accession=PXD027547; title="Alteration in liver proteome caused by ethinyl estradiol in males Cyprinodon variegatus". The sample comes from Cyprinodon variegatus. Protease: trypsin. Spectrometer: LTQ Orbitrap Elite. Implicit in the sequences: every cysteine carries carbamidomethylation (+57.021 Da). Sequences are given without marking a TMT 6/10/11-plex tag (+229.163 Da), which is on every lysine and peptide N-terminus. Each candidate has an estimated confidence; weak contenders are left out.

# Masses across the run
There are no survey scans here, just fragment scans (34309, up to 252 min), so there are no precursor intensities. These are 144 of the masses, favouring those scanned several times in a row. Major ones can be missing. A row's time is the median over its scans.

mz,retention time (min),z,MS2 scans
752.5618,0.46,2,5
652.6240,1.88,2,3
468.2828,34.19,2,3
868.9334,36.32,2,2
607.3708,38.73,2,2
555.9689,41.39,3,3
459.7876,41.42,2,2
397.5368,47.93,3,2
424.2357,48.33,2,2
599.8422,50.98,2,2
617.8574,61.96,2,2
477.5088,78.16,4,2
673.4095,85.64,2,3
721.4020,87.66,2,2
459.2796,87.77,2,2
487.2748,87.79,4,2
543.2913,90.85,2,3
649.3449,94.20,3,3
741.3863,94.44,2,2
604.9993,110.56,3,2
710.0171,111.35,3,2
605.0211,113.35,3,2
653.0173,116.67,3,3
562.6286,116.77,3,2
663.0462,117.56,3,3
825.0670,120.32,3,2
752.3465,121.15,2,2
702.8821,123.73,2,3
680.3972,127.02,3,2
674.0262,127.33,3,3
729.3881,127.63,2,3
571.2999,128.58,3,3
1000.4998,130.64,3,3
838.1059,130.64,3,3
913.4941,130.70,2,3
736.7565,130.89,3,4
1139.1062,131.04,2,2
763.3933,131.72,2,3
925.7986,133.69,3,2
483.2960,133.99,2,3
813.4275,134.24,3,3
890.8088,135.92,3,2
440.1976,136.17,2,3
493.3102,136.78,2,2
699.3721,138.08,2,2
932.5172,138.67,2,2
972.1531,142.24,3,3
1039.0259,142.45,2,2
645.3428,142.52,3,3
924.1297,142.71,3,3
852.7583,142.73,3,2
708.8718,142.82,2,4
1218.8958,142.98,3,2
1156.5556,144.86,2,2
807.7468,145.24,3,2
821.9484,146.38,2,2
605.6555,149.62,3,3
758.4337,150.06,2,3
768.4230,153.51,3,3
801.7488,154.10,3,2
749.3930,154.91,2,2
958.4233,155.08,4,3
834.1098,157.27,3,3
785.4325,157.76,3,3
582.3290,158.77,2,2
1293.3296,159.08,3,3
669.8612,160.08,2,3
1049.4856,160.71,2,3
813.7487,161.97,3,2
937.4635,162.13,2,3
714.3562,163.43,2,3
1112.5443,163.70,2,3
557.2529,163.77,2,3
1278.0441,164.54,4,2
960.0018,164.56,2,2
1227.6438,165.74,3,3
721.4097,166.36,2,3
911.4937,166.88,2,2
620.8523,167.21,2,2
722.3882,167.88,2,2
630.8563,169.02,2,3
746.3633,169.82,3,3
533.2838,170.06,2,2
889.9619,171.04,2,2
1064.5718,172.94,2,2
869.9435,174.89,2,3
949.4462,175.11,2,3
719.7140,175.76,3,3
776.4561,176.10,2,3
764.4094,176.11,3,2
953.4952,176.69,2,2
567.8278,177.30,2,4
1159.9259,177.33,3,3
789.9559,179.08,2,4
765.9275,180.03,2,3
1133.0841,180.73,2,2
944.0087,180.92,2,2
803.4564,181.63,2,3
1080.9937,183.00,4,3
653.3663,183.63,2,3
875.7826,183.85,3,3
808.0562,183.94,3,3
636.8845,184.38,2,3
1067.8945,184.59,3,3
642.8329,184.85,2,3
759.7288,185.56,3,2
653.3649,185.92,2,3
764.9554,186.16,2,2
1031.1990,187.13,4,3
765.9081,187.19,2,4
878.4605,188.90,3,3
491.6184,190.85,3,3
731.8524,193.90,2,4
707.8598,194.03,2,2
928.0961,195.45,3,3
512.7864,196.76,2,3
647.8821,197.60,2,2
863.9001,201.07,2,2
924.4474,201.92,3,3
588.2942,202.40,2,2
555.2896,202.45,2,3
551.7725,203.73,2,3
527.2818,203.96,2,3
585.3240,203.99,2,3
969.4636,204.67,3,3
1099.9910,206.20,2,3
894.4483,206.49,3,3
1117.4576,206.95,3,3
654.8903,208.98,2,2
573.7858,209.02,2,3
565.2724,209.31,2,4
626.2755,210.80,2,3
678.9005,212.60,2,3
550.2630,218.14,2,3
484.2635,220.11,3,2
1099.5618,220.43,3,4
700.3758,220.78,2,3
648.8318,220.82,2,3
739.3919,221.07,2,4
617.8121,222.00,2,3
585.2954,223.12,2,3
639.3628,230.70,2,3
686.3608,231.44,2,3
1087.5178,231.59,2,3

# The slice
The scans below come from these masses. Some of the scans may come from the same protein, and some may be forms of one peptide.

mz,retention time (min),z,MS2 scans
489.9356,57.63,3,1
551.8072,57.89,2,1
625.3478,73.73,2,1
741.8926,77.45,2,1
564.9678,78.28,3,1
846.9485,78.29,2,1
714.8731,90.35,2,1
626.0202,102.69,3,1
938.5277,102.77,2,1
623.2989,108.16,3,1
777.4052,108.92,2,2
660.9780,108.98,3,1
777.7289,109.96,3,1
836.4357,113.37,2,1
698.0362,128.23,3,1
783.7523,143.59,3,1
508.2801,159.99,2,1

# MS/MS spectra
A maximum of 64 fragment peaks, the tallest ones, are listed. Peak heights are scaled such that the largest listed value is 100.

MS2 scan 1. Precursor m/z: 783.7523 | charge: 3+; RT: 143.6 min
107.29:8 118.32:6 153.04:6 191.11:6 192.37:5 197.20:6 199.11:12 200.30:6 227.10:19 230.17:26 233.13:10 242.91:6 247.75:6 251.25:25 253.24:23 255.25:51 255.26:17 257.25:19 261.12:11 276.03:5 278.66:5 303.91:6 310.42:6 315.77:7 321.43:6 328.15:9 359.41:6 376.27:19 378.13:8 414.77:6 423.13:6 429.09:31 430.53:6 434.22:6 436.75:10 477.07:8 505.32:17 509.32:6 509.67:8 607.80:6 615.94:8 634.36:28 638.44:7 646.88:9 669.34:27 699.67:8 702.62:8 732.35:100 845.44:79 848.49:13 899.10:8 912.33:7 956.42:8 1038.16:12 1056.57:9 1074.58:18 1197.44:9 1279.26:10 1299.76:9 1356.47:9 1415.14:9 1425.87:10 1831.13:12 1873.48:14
Explained peaks: 376.27 -> y1; 505.32 -> y2; 634.36 -> y3; 848.49 -> y5; 1074.58 -> y7; 732.35 -> b5; 845.44 -> b6; 1056.57 -> y7-H2O; 328.15 -> int(PET); 230.17 -> cleaved tag
Candidates, best first:
1. ICGGDLPYVAPETLEEK (prob. 0.90)
Source protein: Atlastin 3 (A0A3Q2G1F7)

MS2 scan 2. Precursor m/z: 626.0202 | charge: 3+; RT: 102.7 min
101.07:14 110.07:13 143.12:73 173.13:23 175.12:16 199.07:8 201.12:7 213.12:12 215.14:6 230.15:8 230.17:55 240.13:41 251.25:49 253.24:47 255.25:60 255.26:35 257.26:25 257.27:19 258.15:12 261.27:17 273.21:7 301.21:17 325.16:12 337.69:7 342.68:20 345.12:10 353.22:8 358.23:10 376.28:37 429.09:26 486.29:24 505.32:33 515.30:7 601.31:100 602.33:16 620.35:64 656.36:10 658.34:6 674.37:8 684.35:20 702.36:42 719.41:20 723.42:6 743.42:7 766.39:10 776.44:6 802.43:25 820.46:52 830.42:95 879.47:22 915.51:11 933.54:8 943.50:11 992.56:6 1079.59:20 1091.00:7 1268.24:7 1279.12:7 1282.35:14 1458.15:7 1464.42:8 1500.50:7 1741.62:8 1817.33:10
Explained peaks: 376.28 -> y1; 505.32 -> y2; 620.35 -> y3; 820.46 -> y5; 933.54 -> y6; 301.21 -> b1; 358.23 -> b2; 486.29 -> b3; 601.31 -> b4; 702.36 -> b5; 830.42 -> b6; 943.50 -> b7; 515.30 -> y7-NH3++; 684.35 -> b5-H2O; 273.21 -> a1; 674.37 -> a5; 802.43 -> a6; 915.51 -> a7; 173.13 -> int(TV-CO); 201.12 -> int(TV); 215.14 -> int(IT); 101.07 -> immonium Q; 230.17 -> cleaved tag
Candidates, best first:
1. AGQDTQLITVDEK (prob. 0.99)
Source protein: NADH dehydrogenase [ubiquinone] iron-sulfur protein 4, mitochondrial (A0A3Q2G3K4)

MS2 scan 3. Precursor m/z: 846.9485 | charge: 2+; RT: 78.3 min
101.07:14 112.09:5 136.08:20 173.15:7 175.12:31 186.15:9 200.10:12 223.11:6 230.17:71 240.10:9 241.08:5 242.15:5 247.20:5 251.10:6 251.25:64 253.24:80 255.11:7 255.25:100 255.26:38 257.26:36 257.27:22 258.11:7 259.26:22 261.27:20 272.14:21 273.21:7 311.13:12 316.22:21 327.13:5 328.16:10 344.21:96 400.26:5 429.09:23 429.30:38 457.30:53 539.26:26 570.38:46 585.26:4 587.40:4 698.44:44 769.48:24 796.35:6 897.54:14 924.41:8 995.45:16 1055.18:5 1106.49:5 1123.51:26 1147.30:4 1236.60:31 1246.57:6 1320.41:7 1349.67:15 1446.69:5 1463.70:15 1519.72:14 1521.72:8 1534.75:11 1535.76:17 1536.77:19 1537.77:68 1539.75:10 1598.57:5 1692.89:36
Explained peaks: 175.12 -> y1; 539.26 -> y4; 796.35 -> y6; 924.41 -> y7; 995.45 -> y8; 1123.51 -> y9; 1236.60 -> y10; 1349.67 -> y11; 344.21 -> b1; 457.30 -> b2; 570.38 -> b3; 698.44 -> b4; 769.48 -> b5; 897.54 -> b6; 272.14 -> y2-NH3; 1106.49 -> y9-NH3; 316.22 -> a1; 429.30 -> a2; 1692.89 -> prec; 328.16 -> int(QAQ); 101.07 -> immonium Q; 112.09 -> immonium R-NH3; 136.08 -> immonium Y; 230.17 -> cleaved tag
Candidates, best first:
1. NIIQAQQESYNR (prob. 0.99)
Source protein: Small RNA binding exonuclease protection factor La (A0A3Q2EHP2)

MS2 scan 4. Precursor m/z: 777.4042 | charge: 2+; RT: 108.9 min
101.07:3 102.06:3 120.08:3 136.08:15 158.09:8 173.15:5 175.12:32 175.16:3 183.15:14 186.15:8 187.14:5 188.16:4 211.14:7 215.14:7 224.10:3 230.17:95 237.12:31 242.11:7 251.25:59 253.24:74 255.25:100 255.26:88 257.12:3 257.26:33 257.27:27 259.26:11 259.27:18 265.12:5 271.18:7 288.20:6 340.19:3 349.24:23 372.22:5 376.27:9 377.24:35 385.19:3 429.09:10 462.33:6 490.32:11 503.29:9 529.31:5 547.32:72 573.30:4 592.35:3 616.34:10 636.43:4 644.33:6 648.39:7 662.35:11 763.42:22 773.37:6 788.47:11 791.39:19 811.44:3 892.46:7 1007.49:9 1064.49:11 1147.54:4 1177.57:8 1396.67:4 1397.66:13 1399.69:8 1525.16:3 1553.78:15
Explained peaks: 175.12 -> y1; 288.20 -> y2; 547.32 -> y5; 662.35 -> y6; 791.39 -> y7; 1177.57 -> y11; 377.24 -> b1; 490.32 -> b2; 648.39 -> b4; 763.42 -> b5; 892.46 -> b6; 1007.49 -> b7; 158.09 -> y1-NH3; 271.18 -> y2-NH3; 372.22 -> y3-NH3; 529.31 -> y5-H2O; 644.33 -> y6-H2O; 773.37 -> y7-H2O; 1147.54 -> b9-H2O; 349.24 -> a1; 462.33 -> a2; 102.06 -> immonium E; 120.08 -> immonium F; 230.17 -> cleaved tag
Candidates, best first:
1. FIGTDEN(+0.98)GTTLR (prob. 0.99)
Source protein: Si:dkey-10o6.2 (A0A3Q2D302)

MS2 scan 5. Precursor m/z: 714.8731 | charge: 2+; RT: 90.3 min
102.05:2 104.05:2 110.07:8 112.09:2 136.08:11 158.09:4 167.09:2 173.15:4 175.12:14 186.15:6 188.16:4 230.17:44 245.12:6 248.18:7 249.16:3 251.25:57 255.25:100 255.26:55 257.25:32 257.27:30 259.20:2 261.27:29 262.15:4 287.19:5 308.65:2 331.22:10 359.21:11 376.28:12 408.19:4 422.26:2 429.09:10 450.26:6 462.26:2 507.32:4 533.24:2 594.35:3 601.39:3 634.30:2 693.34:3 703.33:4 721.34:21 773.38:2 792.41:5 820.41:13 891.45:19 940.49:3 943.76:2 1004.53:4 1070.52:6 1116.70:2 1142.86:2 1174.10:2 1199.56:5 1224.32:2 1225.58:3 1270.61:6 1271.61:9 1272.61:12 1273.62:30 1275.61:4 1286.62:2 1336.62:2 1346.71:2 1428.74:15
Explained peaks: 175.12 -> y1; 262.15 -> y2; 1070.52 -> y10; 359.21 -> b1; 634.30 -> b4; 721.34 -> b5; 820.41 -> b6; 891.45 -> b7; 1004.53 -> b8; 158.09 -> y1-NH3; 245.12 -> y2-NH3; 408.19 -> y3-NH3; 703.33 -> b5-H2O; 331.22 -> a1; 462.26 -> a2; 693.34 -> a5; 792.41 -> a6; 1428.74 -> prec; 102.05 -> immonium E; 104.05 -> immonium M; 112.09 -> immonium R-NH3; 136.08 -> immonium Y; 230.17 -> cleaved tag
Candidates, best first:
1. EMGSSVALYSR (prob. 0.99)
Source protein: Heat shock protein 75 kDa, mitochondrial (A0A3Q2FGD8)

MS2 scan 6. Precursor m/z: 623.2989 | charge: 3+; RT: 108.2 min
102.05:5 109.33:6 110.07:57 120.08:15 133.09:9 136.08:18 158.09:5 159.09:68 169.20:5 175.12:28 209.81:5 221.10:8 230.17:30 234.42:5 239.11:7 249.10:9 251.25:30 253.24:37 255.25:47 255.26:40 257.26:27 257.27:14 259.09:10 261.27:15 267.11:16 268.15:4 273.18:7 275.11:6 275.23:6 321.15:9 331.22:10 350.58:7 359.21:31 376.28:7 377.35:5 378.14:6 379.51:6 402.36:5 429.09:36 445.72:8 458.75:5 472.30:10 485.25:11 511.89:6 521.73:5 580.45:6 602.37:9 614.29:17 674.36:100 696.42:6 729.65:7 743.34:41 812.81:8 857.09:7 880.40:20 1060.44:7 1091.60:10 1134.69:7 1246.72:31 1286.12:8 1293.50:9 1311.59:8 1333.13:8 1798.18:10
Explained peaks: 175.12 -> y1; 485.25 -> y3; 614.29 -> y4; 743.34 -> y5; 880.40 -> y6; 359.21 -> b1; 472.30 -> b2; 674.36 -> b4; 158.09 -> y1-NH3; 321.15 -> y2-NH3; 331.22 -> a1; 239.11 -> int(HE-CO); 249.10 -> int(HE-H2O); 259.09 -> int(EE); 267.11 -> int(HE); 102.05 -> immonium E; 110.07 -> immonium H; 120.08 -> immonium F; 136.08 -> immonium Y; 159.09 -> immonium W; 230.17 -> cleaved tag
Candidates, best first:
1. EISDWQHEEFYR (prob. 0.99)
Source protein: Heat shock protein 75 kDa, mitochondrial (A0A3Q2FGD8)

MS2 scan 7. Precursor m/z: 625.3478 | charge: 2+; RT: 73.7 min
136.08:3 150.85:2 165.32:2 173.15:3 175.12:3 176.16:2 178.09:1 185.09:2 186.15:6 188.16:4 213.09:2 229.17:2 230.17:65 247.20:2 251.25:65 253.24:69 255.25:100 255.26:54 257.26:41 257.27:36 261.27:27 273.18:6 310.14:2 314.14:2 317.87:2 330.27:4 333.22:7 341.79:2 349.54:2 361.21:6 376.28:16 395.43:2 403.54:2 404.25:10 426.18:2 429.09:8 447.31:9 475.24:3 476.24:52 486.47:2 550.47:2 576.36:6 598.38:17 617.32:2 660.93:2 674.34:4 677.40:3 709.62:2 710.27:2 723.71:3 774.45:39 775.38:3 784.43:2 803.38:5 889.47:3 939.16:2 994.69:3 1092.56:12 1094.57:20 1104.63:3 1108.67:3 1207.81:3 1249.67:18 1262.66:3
Explained peaks: 376.28 -> y1; 447.31 -> y2; 576.36 -> y3; 677.40 -> y4; 774.45 -> y5; 361.21 -> b1; 476.24 -> b2; 674.34 -> b4; 803.38 -> b5; 333.22 -> a1; 775.38 -> a5; 230.17 -> cleaved tag
Candidates, best first:
1. MDPTEAK (prob. 0.99)
Source protein: Hsp90 co-chaperone Cdc37 (A0A3Q2D010)

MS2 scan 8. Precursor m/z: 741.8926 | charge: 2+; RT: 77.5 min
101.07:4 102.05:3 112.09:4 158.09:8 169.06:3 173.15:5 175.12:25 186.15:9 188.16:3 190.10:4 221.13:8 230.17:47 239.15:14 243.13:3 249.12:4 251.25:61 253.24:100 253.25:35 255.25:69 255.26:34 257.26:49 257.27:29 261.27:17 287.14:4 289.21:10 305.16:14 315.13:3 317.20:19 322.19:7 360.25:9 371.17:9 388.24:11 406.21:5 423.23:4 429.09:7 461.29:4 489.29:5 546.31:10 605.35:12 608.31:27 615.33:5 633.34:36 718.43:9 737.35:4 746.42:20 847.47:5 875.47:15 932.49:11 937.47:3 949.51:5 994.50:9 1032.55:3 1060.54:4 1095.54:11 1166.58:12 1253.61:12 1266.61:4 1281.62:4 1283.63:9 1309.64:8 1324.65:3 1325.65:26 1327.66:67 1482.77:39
Explained peaks: 175.12 -> y1; 322.19 -> y2; 423.23 -> y3; 608.31 -> y5; 737.35 -> y6; 937.47 -> y8; 994.50 -> y9; 1095.54 -> y10; 1166.58 -> y11; 317.20 -> b1; 388.24 -> b2; 489.29 -> b3; 546.31 -> b4; 633.34 -> b5; 746.42 -> b6; 875.47 -> b7; 932.49 -> b8; 1060.54 -> b9; 158.09 -> y1-NH3; 305.16 -> y2-NH3; 406.21 -> y3-NH3; 615.33 -> b5-H2O; 289.21 -> a1; 360.25 -> a2; 461.29 -> a3; 605.35 -> a5; 718.43 -> a6; 847.47 -> a7; 1032.55 -> a9; 1482.77 -> prec; 287.14 -> int(GQT); 315.13 -> int(EGQ); 101.07 -> immonium Q; 102.05 -> immonium E; 112.09 -> immonium R-NH3; 230.17 -> cleaved tag
Candidates, best first:
1. SATGSLEGQTFR (prob. 0.99)
Source protein: Cathepsin L.1 (A0A3Q2D3A3)

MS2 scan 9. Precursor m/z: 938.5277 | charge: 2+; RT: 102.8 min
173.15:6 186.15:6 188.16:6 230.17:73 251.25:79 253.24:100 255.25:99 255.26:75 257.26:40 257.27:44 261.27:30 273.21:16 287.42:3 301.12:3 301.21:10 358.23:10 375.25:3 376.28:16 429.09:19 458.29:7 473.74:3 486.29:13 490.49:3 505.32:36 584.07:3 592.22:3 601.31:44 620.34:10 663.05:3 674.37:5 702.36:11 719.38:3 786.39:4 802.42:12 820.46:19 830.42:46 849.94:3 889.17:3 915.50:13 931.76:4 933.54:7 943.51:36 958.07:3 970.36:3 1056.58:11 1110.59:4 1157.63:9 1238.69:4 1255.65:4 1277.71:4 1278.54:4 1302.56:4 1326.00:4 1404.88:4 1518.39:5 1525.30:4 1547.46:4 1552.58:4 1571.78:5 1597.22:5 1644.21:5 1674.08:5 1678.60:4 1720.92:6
The same neutral mass as scan 2, in a different charge state and at about the same time. Recurring here: scan 2's b5, b6, b7, y1, y2, y3, y5 and y6.
Explained peaks: 376.28 -> y1; 505.32 -> y2; 620.34 -> y3; 820.46 -> y5; 933.54 -> y6; 301.21 -> b1; 358.23 -> b2; 486.29 -> b3; 601.31 -> b4; 702.36 -> b5; 830.42 -> b6; 943.51 -> b7; 1056.58 -> b8; 1157.63 -> b9; 1238.69 -> b10-H2O; 273.21 -> a1; 458.29 -> a3; 674.37 -> a5; 802.42 -> a6; 301.12 -> int(GQD); 230.17 -> cleaved tag
Candidates, best first:
1. AGQDTQLITVDEK (prob. 0.99)
Source protein: NADH dehydrogenase [ubiquinone] iron-sulfur protein 4, mitochondrial (A0A3Q2G3K4)

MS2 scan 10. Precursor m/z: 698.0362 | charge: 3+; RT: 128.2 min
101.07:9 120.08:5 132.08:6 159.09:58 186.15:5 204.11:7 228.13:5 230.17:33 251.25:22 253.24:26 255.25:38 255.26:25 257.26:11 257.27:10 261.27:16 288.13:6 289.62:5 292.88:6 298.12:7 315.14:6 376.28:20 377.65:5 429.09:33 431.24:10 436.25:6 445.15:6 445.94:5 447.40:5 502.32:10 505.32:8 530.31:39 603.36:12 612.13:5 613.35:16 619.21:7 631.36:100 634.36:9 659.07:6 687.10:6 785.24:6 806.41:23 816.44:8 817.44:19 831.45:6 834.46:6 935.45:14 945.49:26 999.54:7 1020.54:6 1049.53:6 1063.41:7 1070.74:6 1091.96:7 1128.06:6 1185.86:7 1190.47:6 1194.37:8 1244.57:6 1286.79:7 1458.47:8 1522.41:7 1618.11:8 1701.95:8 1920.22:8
Explained peaks: 376.28 -> y1; 505.32 -> y2; 634.36 -> y3; 806.41 -> y5; 935.45 -> y6; 431.24 -> b3; 530.31 -> b4; 631.36 -> b5; 817.44 -> b6; 945.49 -> b7; 613.35 -> b5-H2O; 502.32 -> a4; 603.36 -> a5; 228.13 -> int(QV); 288.13 -> int(TW); 315.14 -> int(WQ); 101.07 -> immonium Q; 159.09 -> immonium W; 230.17 -> cleaved tag
Candidates, best first:
1. GGSVTWQVLEGDEEK (prob. 0.99)
Source protein: Small RNA binding exonuclease protection factor La (A0A3Q2EHP2)

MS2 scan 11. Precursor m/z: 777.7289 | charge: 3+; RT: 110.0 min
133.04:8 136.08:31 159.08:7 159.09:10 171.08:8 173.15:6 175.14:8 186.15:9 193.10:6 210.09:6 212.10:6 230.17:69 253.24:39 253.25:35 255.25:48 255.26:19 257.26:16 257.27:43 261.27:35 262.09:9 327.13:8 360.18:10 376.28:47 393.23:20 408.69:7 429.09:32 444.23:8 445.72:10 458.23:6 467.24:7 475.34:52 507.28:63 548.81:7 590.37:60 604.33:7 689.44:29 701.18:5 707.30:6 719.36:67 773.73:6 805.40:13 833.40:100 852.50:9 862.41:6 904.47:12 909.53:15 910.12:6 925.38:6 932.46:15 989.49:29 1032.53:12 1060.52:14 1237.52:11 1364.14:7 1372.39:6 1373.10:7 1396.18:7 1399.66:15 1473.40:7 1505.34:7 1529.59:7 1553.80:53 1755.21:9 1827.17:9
Explained peaks: 376.28 -> y1; 475.34 -> y2; 590.37 -> y3; 689.44 -> y4; 852.50 -> y5; 909.53 -> y6; 393.23 -> b1; 507.28 -> b2; 604.33 -> b3; 719.36 -> b4; 833.40 -> b5; 932.46 -> b6; 989.49 -> b7; 1060.52 -> b8; 904.47 -> a6; 1032.53 -> a8; 159.08 -> int(TG); 212.10 -> int(NP); 262.09 -> int(TC); 327.13 -> int(NPD); 133.04 -> immonium C(cam); 136.08 -> immonium Y; 230.17 -> cleaved tag
Candidates, best first:
1. YNPDNVGATCTGYVDVK (prob. 0.99)
Source protein: Cathepsin L.1 (A0A3Q2D3A3)

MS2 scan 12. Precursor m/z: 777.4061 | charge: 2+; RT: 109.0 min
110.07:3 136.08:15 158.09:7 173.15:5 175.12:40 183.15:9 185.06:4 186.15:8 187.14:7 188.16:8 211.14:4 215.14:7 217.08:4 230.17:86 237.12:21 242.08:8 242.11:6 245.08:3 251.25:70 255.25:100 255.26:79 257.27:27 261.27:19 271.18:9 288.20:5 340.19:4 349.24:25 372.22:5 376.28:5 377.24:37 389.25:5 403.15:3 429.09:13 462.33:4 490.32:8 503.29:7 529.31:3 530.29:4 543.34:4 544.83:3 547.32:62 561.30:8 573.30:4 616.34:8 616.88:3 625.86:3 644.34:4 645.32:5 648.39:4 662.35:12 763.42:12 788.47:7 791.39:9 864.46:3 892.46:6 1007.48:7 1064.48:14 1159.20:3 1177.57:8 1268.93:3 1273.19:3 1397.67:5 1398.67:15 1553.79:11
The same precursor as scan 4 and at about the same time. The peaks in common include scan 4's b6, b7, y1, y2, y5, y6, y7 and y11.
Explained peaks: 175.12 -> y1; 288.20 -> y2; 389.25 -> y3; 547.32 -> y5; 662.35 -> y6; 791.39 -> y7; 1064.48 -> y10; 1177.57 -> y11; 377.24 -> b1; 490.32 -> b2; 648.39 -> b4; 763.42 -> b5; 892.46 -> b6; 1007.48 -> b7; 158.09 -> y1-NH3; 271.18 -> y2-NH3; 372.22 -> y3-NH3; 529.31 -> y5-H2O; 530.29 -> y5-NH3; 644.34 -> y6-H2O; 645.32 -> y6-NH3; 349.24 -> a1; 462.33 -> a2; 864.46 -> a6; 1553.79 -> prec; 403.15 -> int(GTDE); 230.17 -> cleaved tag
Candidates, best first:
1. FIGTDEN(+0.98)GTTLR (prob. 0.99)
Source protein: Si:dkey-10o6.2 (A0A3Q2D302)

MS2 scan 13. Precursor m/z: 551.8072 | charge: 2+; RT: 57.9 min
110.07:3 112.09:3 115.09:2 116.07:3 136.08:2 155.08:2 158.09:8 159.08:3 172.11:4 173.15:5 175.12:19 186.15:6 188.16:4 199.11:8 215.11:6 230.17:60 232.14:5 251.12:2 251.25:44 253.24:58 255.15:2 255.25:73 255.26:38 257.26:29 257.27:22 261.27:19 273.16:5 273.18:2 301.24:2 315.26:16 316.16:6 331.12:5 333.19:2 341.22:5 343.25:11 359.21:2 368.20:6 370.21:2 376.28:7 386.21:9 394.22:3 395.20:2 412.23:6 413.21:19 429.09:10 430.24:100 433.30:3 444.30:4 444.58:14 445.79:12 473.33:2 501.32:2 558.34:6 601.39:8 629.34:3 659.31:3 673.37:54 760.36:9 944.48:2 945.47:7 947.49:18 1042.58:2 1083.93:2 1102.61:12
Explained peaks: 175.12 -> y1; 232.14 -> y2; 333.19 -> y3; 430.24 -> y4; 659.31 -> y7; 760.36 -> y8; 343.25 -> b1; 444.30 -> b2; 501.32 -> b3; 558.34 -> b4; 673.37 -> b5; 158.09 -> y1-NH3; 215.11 -> y2-NH3; 316.16 -> y3-NH3; 412.23 -> y4-H2O; 413.21 -> y4-NH3; 315.26 -> a1; 473.33 -> a3; 1102.61 -> prec; 331.12 -> int(TGGD); 112.09 -> immonium R-NH3; 230.17 -> cleaved tag
Candidates, best first:
1. ITGGDPTGR (prob. 0.99)
Source protein: Cadherin 2 (A0A3Q2DI73)

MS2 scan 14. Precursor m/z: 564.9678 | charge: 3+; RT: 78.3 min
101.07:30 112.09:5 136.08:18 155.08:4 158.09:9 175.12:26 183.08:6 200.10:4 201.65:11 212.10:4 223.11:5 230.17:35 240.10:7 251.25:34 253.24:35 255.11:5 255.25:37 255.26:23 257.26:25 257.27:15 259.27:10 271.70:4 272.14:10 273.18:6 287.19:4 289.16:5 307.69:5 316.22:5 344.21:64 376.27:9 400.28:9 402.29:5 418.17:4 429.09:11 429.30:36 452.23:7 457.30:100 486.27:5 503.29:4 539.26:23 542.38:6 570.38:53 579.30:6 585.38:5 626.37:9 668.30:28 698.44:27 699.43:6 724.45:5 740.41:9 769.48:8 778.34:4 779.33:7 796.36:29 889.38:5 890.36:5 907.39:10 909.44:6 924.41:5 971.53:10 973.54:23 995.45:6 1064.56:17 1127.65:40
Same neutral mass as scan 3, in a different charge state and at about the same time. Recurring here: that scan's b3, b4, b5, y1, y4, y6, y7 and y8.
Explained peaks: 175.12 -> y1; 289.16 -> y2; 452.23 -> y3; 539.26 -> y4; 668.30 -> y5; 796.36 -> y6; 924.41 -> y7; 995.45 -> y8; 344.21 -> b1; 457.30 -> b2; 570.38 -> b3; 698.44 -> b4; 769.48 -> b5; 158.09 -> y1-NH3; 272.14 -> y2-NH3; 778.34 -> y6-H2O; 779.33 -> y6-NH3; 907.39 -> y7-NH3; 316.22 -> a1; 429.30 -> a2; 542.38 -> a3; 200.10 -> int(QA); 112.09 -> immonium R-NH3; 136.08 -> immonium Y; 230.17 -> cleaved tag
Candidates, best first:
1. NIIQAQQESYNR (prob. 0.99)
Source protein: Small RNA binding exonuclease protection factor La (A0A3Q2EHP2)

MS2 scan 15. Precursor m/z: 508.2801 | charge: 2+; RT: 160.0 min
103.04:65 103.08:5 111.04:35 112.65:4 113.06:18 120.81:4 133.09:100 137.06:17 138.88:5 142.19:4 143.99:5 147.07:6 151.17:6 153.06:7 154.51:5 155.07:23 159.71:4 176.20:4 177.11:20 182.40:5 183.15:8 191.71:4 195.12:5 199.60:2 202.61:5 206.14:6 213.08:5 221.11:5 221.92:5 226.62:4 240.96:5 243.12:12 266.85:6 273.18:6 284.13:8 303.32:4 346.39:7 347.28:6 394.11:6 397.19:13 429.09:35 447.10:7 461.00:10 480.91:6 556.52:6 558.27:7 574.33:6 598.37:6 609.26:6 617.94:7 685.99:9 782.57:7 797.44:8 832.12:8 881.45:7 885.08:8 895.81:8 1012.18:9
Explained peaks: none made
Candidates, best first: unknown

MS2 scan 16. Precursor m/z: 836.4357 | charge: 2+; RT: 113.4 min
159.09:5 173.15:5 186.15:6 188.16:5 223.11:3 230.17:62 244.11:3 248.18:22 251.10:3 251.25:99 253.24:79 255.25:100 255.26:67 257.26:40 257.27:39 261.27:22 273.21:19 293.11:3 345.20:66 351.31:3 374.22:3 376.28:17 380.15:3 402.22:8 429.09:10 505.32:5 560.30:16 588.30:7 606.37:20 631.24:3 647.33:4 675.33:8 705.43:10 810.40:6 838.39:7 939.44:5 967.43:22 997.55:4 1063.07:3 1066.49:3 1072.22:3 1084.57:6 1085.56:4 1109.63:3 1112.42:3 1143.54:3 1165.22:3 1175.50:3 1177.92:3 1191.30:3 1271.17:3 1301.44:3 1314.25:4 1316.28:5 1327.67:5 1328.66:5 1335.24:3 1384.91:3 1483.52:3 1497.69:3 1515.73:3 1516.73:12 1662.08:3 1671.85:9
Explained peaks: 376.28 -> y1; 505.32 -> y2; 606.37 -> y3; 705.43 -> y4; 997.55 -> y6; 1084.57 -> y7; 1327.67 -> y9; 345.20 -> b1; 402.22 -> b2; 588.30 -> b3; 675.33 -> b4; 838.39 -> b5; 967.43 -> b6; 374.22 -> a2; 560.30 -> a3; 647.33 -> a4; 810.40 -> a5; 939.44 -> a6; 380.15 -> int(SYE); 159.09 -> immonium W; 230.17 -> cleaved tag; 1328.66 -> y9 13C
Candidates, best first:
1. N(+0.98)GWSYEVTEK (prob. 0.99)
Source protein: NADH dehydrogenase [ubiquinone] iron-sulfur protein 4, mitochondrial (A0A3Q2G3K4)

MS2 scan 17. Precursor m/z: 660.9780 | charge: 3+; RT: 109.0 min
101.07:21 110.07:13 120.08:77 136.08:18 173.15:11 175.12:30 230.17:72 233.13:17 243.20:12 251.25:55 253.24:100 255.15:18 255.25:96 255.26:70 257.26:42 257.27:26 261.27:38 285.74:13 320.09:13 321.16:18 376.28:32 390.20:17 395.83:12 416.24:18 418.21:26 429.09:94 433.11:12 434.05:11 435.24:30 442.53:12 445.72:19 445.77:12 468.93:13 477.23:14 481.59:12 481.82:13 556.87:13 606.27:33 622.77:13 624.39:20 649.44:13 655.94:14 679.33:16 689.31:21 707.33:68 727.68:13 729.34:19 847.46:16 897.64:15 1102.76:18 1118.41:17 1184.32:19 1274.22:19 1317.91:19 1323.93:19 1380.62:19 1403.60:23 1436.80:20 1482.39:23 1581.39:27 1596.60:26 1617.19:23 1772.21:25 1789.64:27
Explained peaks: 175.12 -> y1; 435.24 -> y3; 729.34 -> y5; 390.20 -> b1; 477.23 -> b2; 606.27 -> b3; 707.33 -> b4; 321.16 -> y2-NH3; 418.21 -> y3-NH3; 679.33 -> y11-H2O++; 689.31 -> b4-H2O; 101.07 -> immonium Q; 120.08 -> immonium F; 136.08 -> immonium Y; 230.17 -> cleaved tag
Candidates, best first:
1. CSETFQAAQMYPYR (prob. 0.99)
Source protein: C-factor-like (A0A3Q2CLN1)

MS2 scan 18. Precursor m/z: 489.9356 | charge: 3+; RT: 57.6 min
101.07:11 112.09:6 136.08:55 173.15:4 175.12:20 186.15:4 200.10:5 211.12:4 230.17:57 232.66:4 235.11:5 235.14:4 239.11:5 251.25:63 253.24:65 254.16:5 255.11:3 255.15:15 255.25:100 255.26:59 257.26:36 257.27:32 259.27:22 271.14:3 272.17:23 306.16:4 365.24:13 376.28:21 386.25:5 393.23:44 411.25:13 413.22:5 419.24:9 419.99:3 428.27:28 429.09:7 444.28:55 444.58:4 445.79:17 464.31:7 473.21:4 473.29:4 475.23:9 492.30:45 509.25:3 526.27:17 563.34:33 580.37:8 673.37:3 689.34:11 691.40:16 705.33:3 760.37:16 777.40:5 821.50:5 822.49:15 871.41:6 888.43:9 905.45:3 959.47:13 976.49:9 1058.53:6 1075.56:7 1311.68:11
Explained peaks: 175.12 -> y1; 272.17 -> y2; 428.27 -> y3; 777.40 -> y6; 905.45 -> y7; 976.49 -> y8; 1075.56 -> y9; 393.23 -> b1; 492.30 -> b2; 563.34 -> b3; 691.40 -> b4; 254.16 -> y2-H2O; 255.15 -> y2-NH3; 411.25 -> y3-NH3; 526.27 -> y4-NH3; 689.34 -> y5-NH3; 760.37 -> y6-NH3; 888.43 -> y7-NH3; 959.47 -> y8-NH3; 1058.53 -> y9-NH3; 365.24 -> a1; 464.31 -> a2; 271.14 -> int(AQA); 101.07 -> immonium Q; 112.09 -> immonium R-NH3; 136.08 -> immonium Y; 230.17 -> cleaved tag
Candidates, best first:
1. YVAQAYDRPR (prob. 0.99)
Source protein: Heat shock protein 75 kDa, mitochondrial (A0A3Q2FGD8)

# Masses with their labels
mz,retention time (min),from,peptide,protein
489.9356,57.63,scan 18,YVAQAYDRPR,"Heat shock protein 75 kDa, mitochondrial (A0A3Q2FGD8)"
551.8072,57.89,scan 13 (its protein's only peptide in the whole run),ITGGDPTGR,Cadherin 2 (A0A3Q2DI73) (rests on one peptide)
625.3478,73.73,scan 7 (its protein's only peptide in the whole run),MDPTEAK,Hsp90 co-chaperone Cdc37 (A0A3Q2D010) (rests on one peptide)
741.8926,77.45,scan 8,SATGSLEGQTFR,Cathepsin L.1 (A0A3Q2D3A3)
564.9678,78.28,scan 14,NIIQAQQESYNR,Small RNA binding exonuclease protection factor La (A0A3Q2EHP2)
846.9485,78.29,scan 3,NIIQAQQESYNR,Small RNA binding exonuclease protection factor La (A0A3Q2EHP2)
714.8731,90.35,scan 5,EMGSSVALYSR,"Heat shock protein 75 kDa, mitochondrial (A0A3Q2FGD8)"
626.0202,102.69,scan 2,AGQDTQLITVDEK,"NADH dehydrogenase [ubiquinone] iron-sulfur protein 4, mitochondrial (A0A3Q2G3K4)"
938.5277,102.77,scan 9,AGQDTQLITVDEK,"NADH dehydrogenase [ubiquinone] iron-sulfur protein 4, mitochondrial (A0A3Q2G3K4)"
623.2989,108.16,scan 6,EISDWQHEEFYR,"Heat shock protein 75 kDa, mitochondrial (A0A3Q2FGD8)"
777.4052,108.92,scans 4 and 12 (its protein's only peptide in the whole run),FIGTDEN(+0.98)GTTLR,Si:dkey-10o6.2 (A0A3Q2D302) (rests on one peptide)
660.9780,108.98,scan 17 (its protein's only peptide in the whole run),CSETFQAAQMYPYR,C-factor-like (A0A3Q2CLN1) (rests on one peptide)
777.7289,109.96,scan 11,YNPDNVGATCTGYVDVK,Cathepsin L.1 (A0A3Q2D3A3)
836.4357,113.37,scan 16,N(+0.98)GWSYEVTEK,"NADH dehydrogenase [ubiquinone] iron-sulfur protein 4, mitochondrial (A0A3Q2G3K4)"
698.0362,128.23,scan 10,GGSVTWQVLEGDEEK,Small RNA binding exonuclease protection factor La (A0A3Q2EHP2)
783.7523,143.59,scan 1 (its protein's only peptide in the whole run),ICGGDLPYVAPETLEEK,Atlastin 3 (A0A3Q2G1F7) (rests on one peptide)
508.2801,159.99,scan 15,unlabelled,-

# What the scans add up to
- Scans 2, 9 and 16: 2 peptides of NADH dehydrogenase [ubiquinone] iron-sulfur protein 4, mitochondrial (A0A3Q2G3K4). These scans cover residues 41-53 and 136-145 of its 170 residues.
- Scans 3, 10 and 14: 2 peptides of Small RNA binding exonuclease protection factor La (A0A3Q2EHP2). These scans cover residues 297-311 and 316-327 of its 400 residues.
- Scans 5, 6 and 18: 3 peptides of Heat shock protein 75 kDa, mitochondrial (A0A3Q2FGD8). These scans cover residues 267-288 and 320-330 of its 666 residues.
- Scans 8 and 11: 2 peptides of Cathepsin L.1 (A0A3Q2D3A3). These scans cover residues 146-157 and 217-233 of its 334 residues.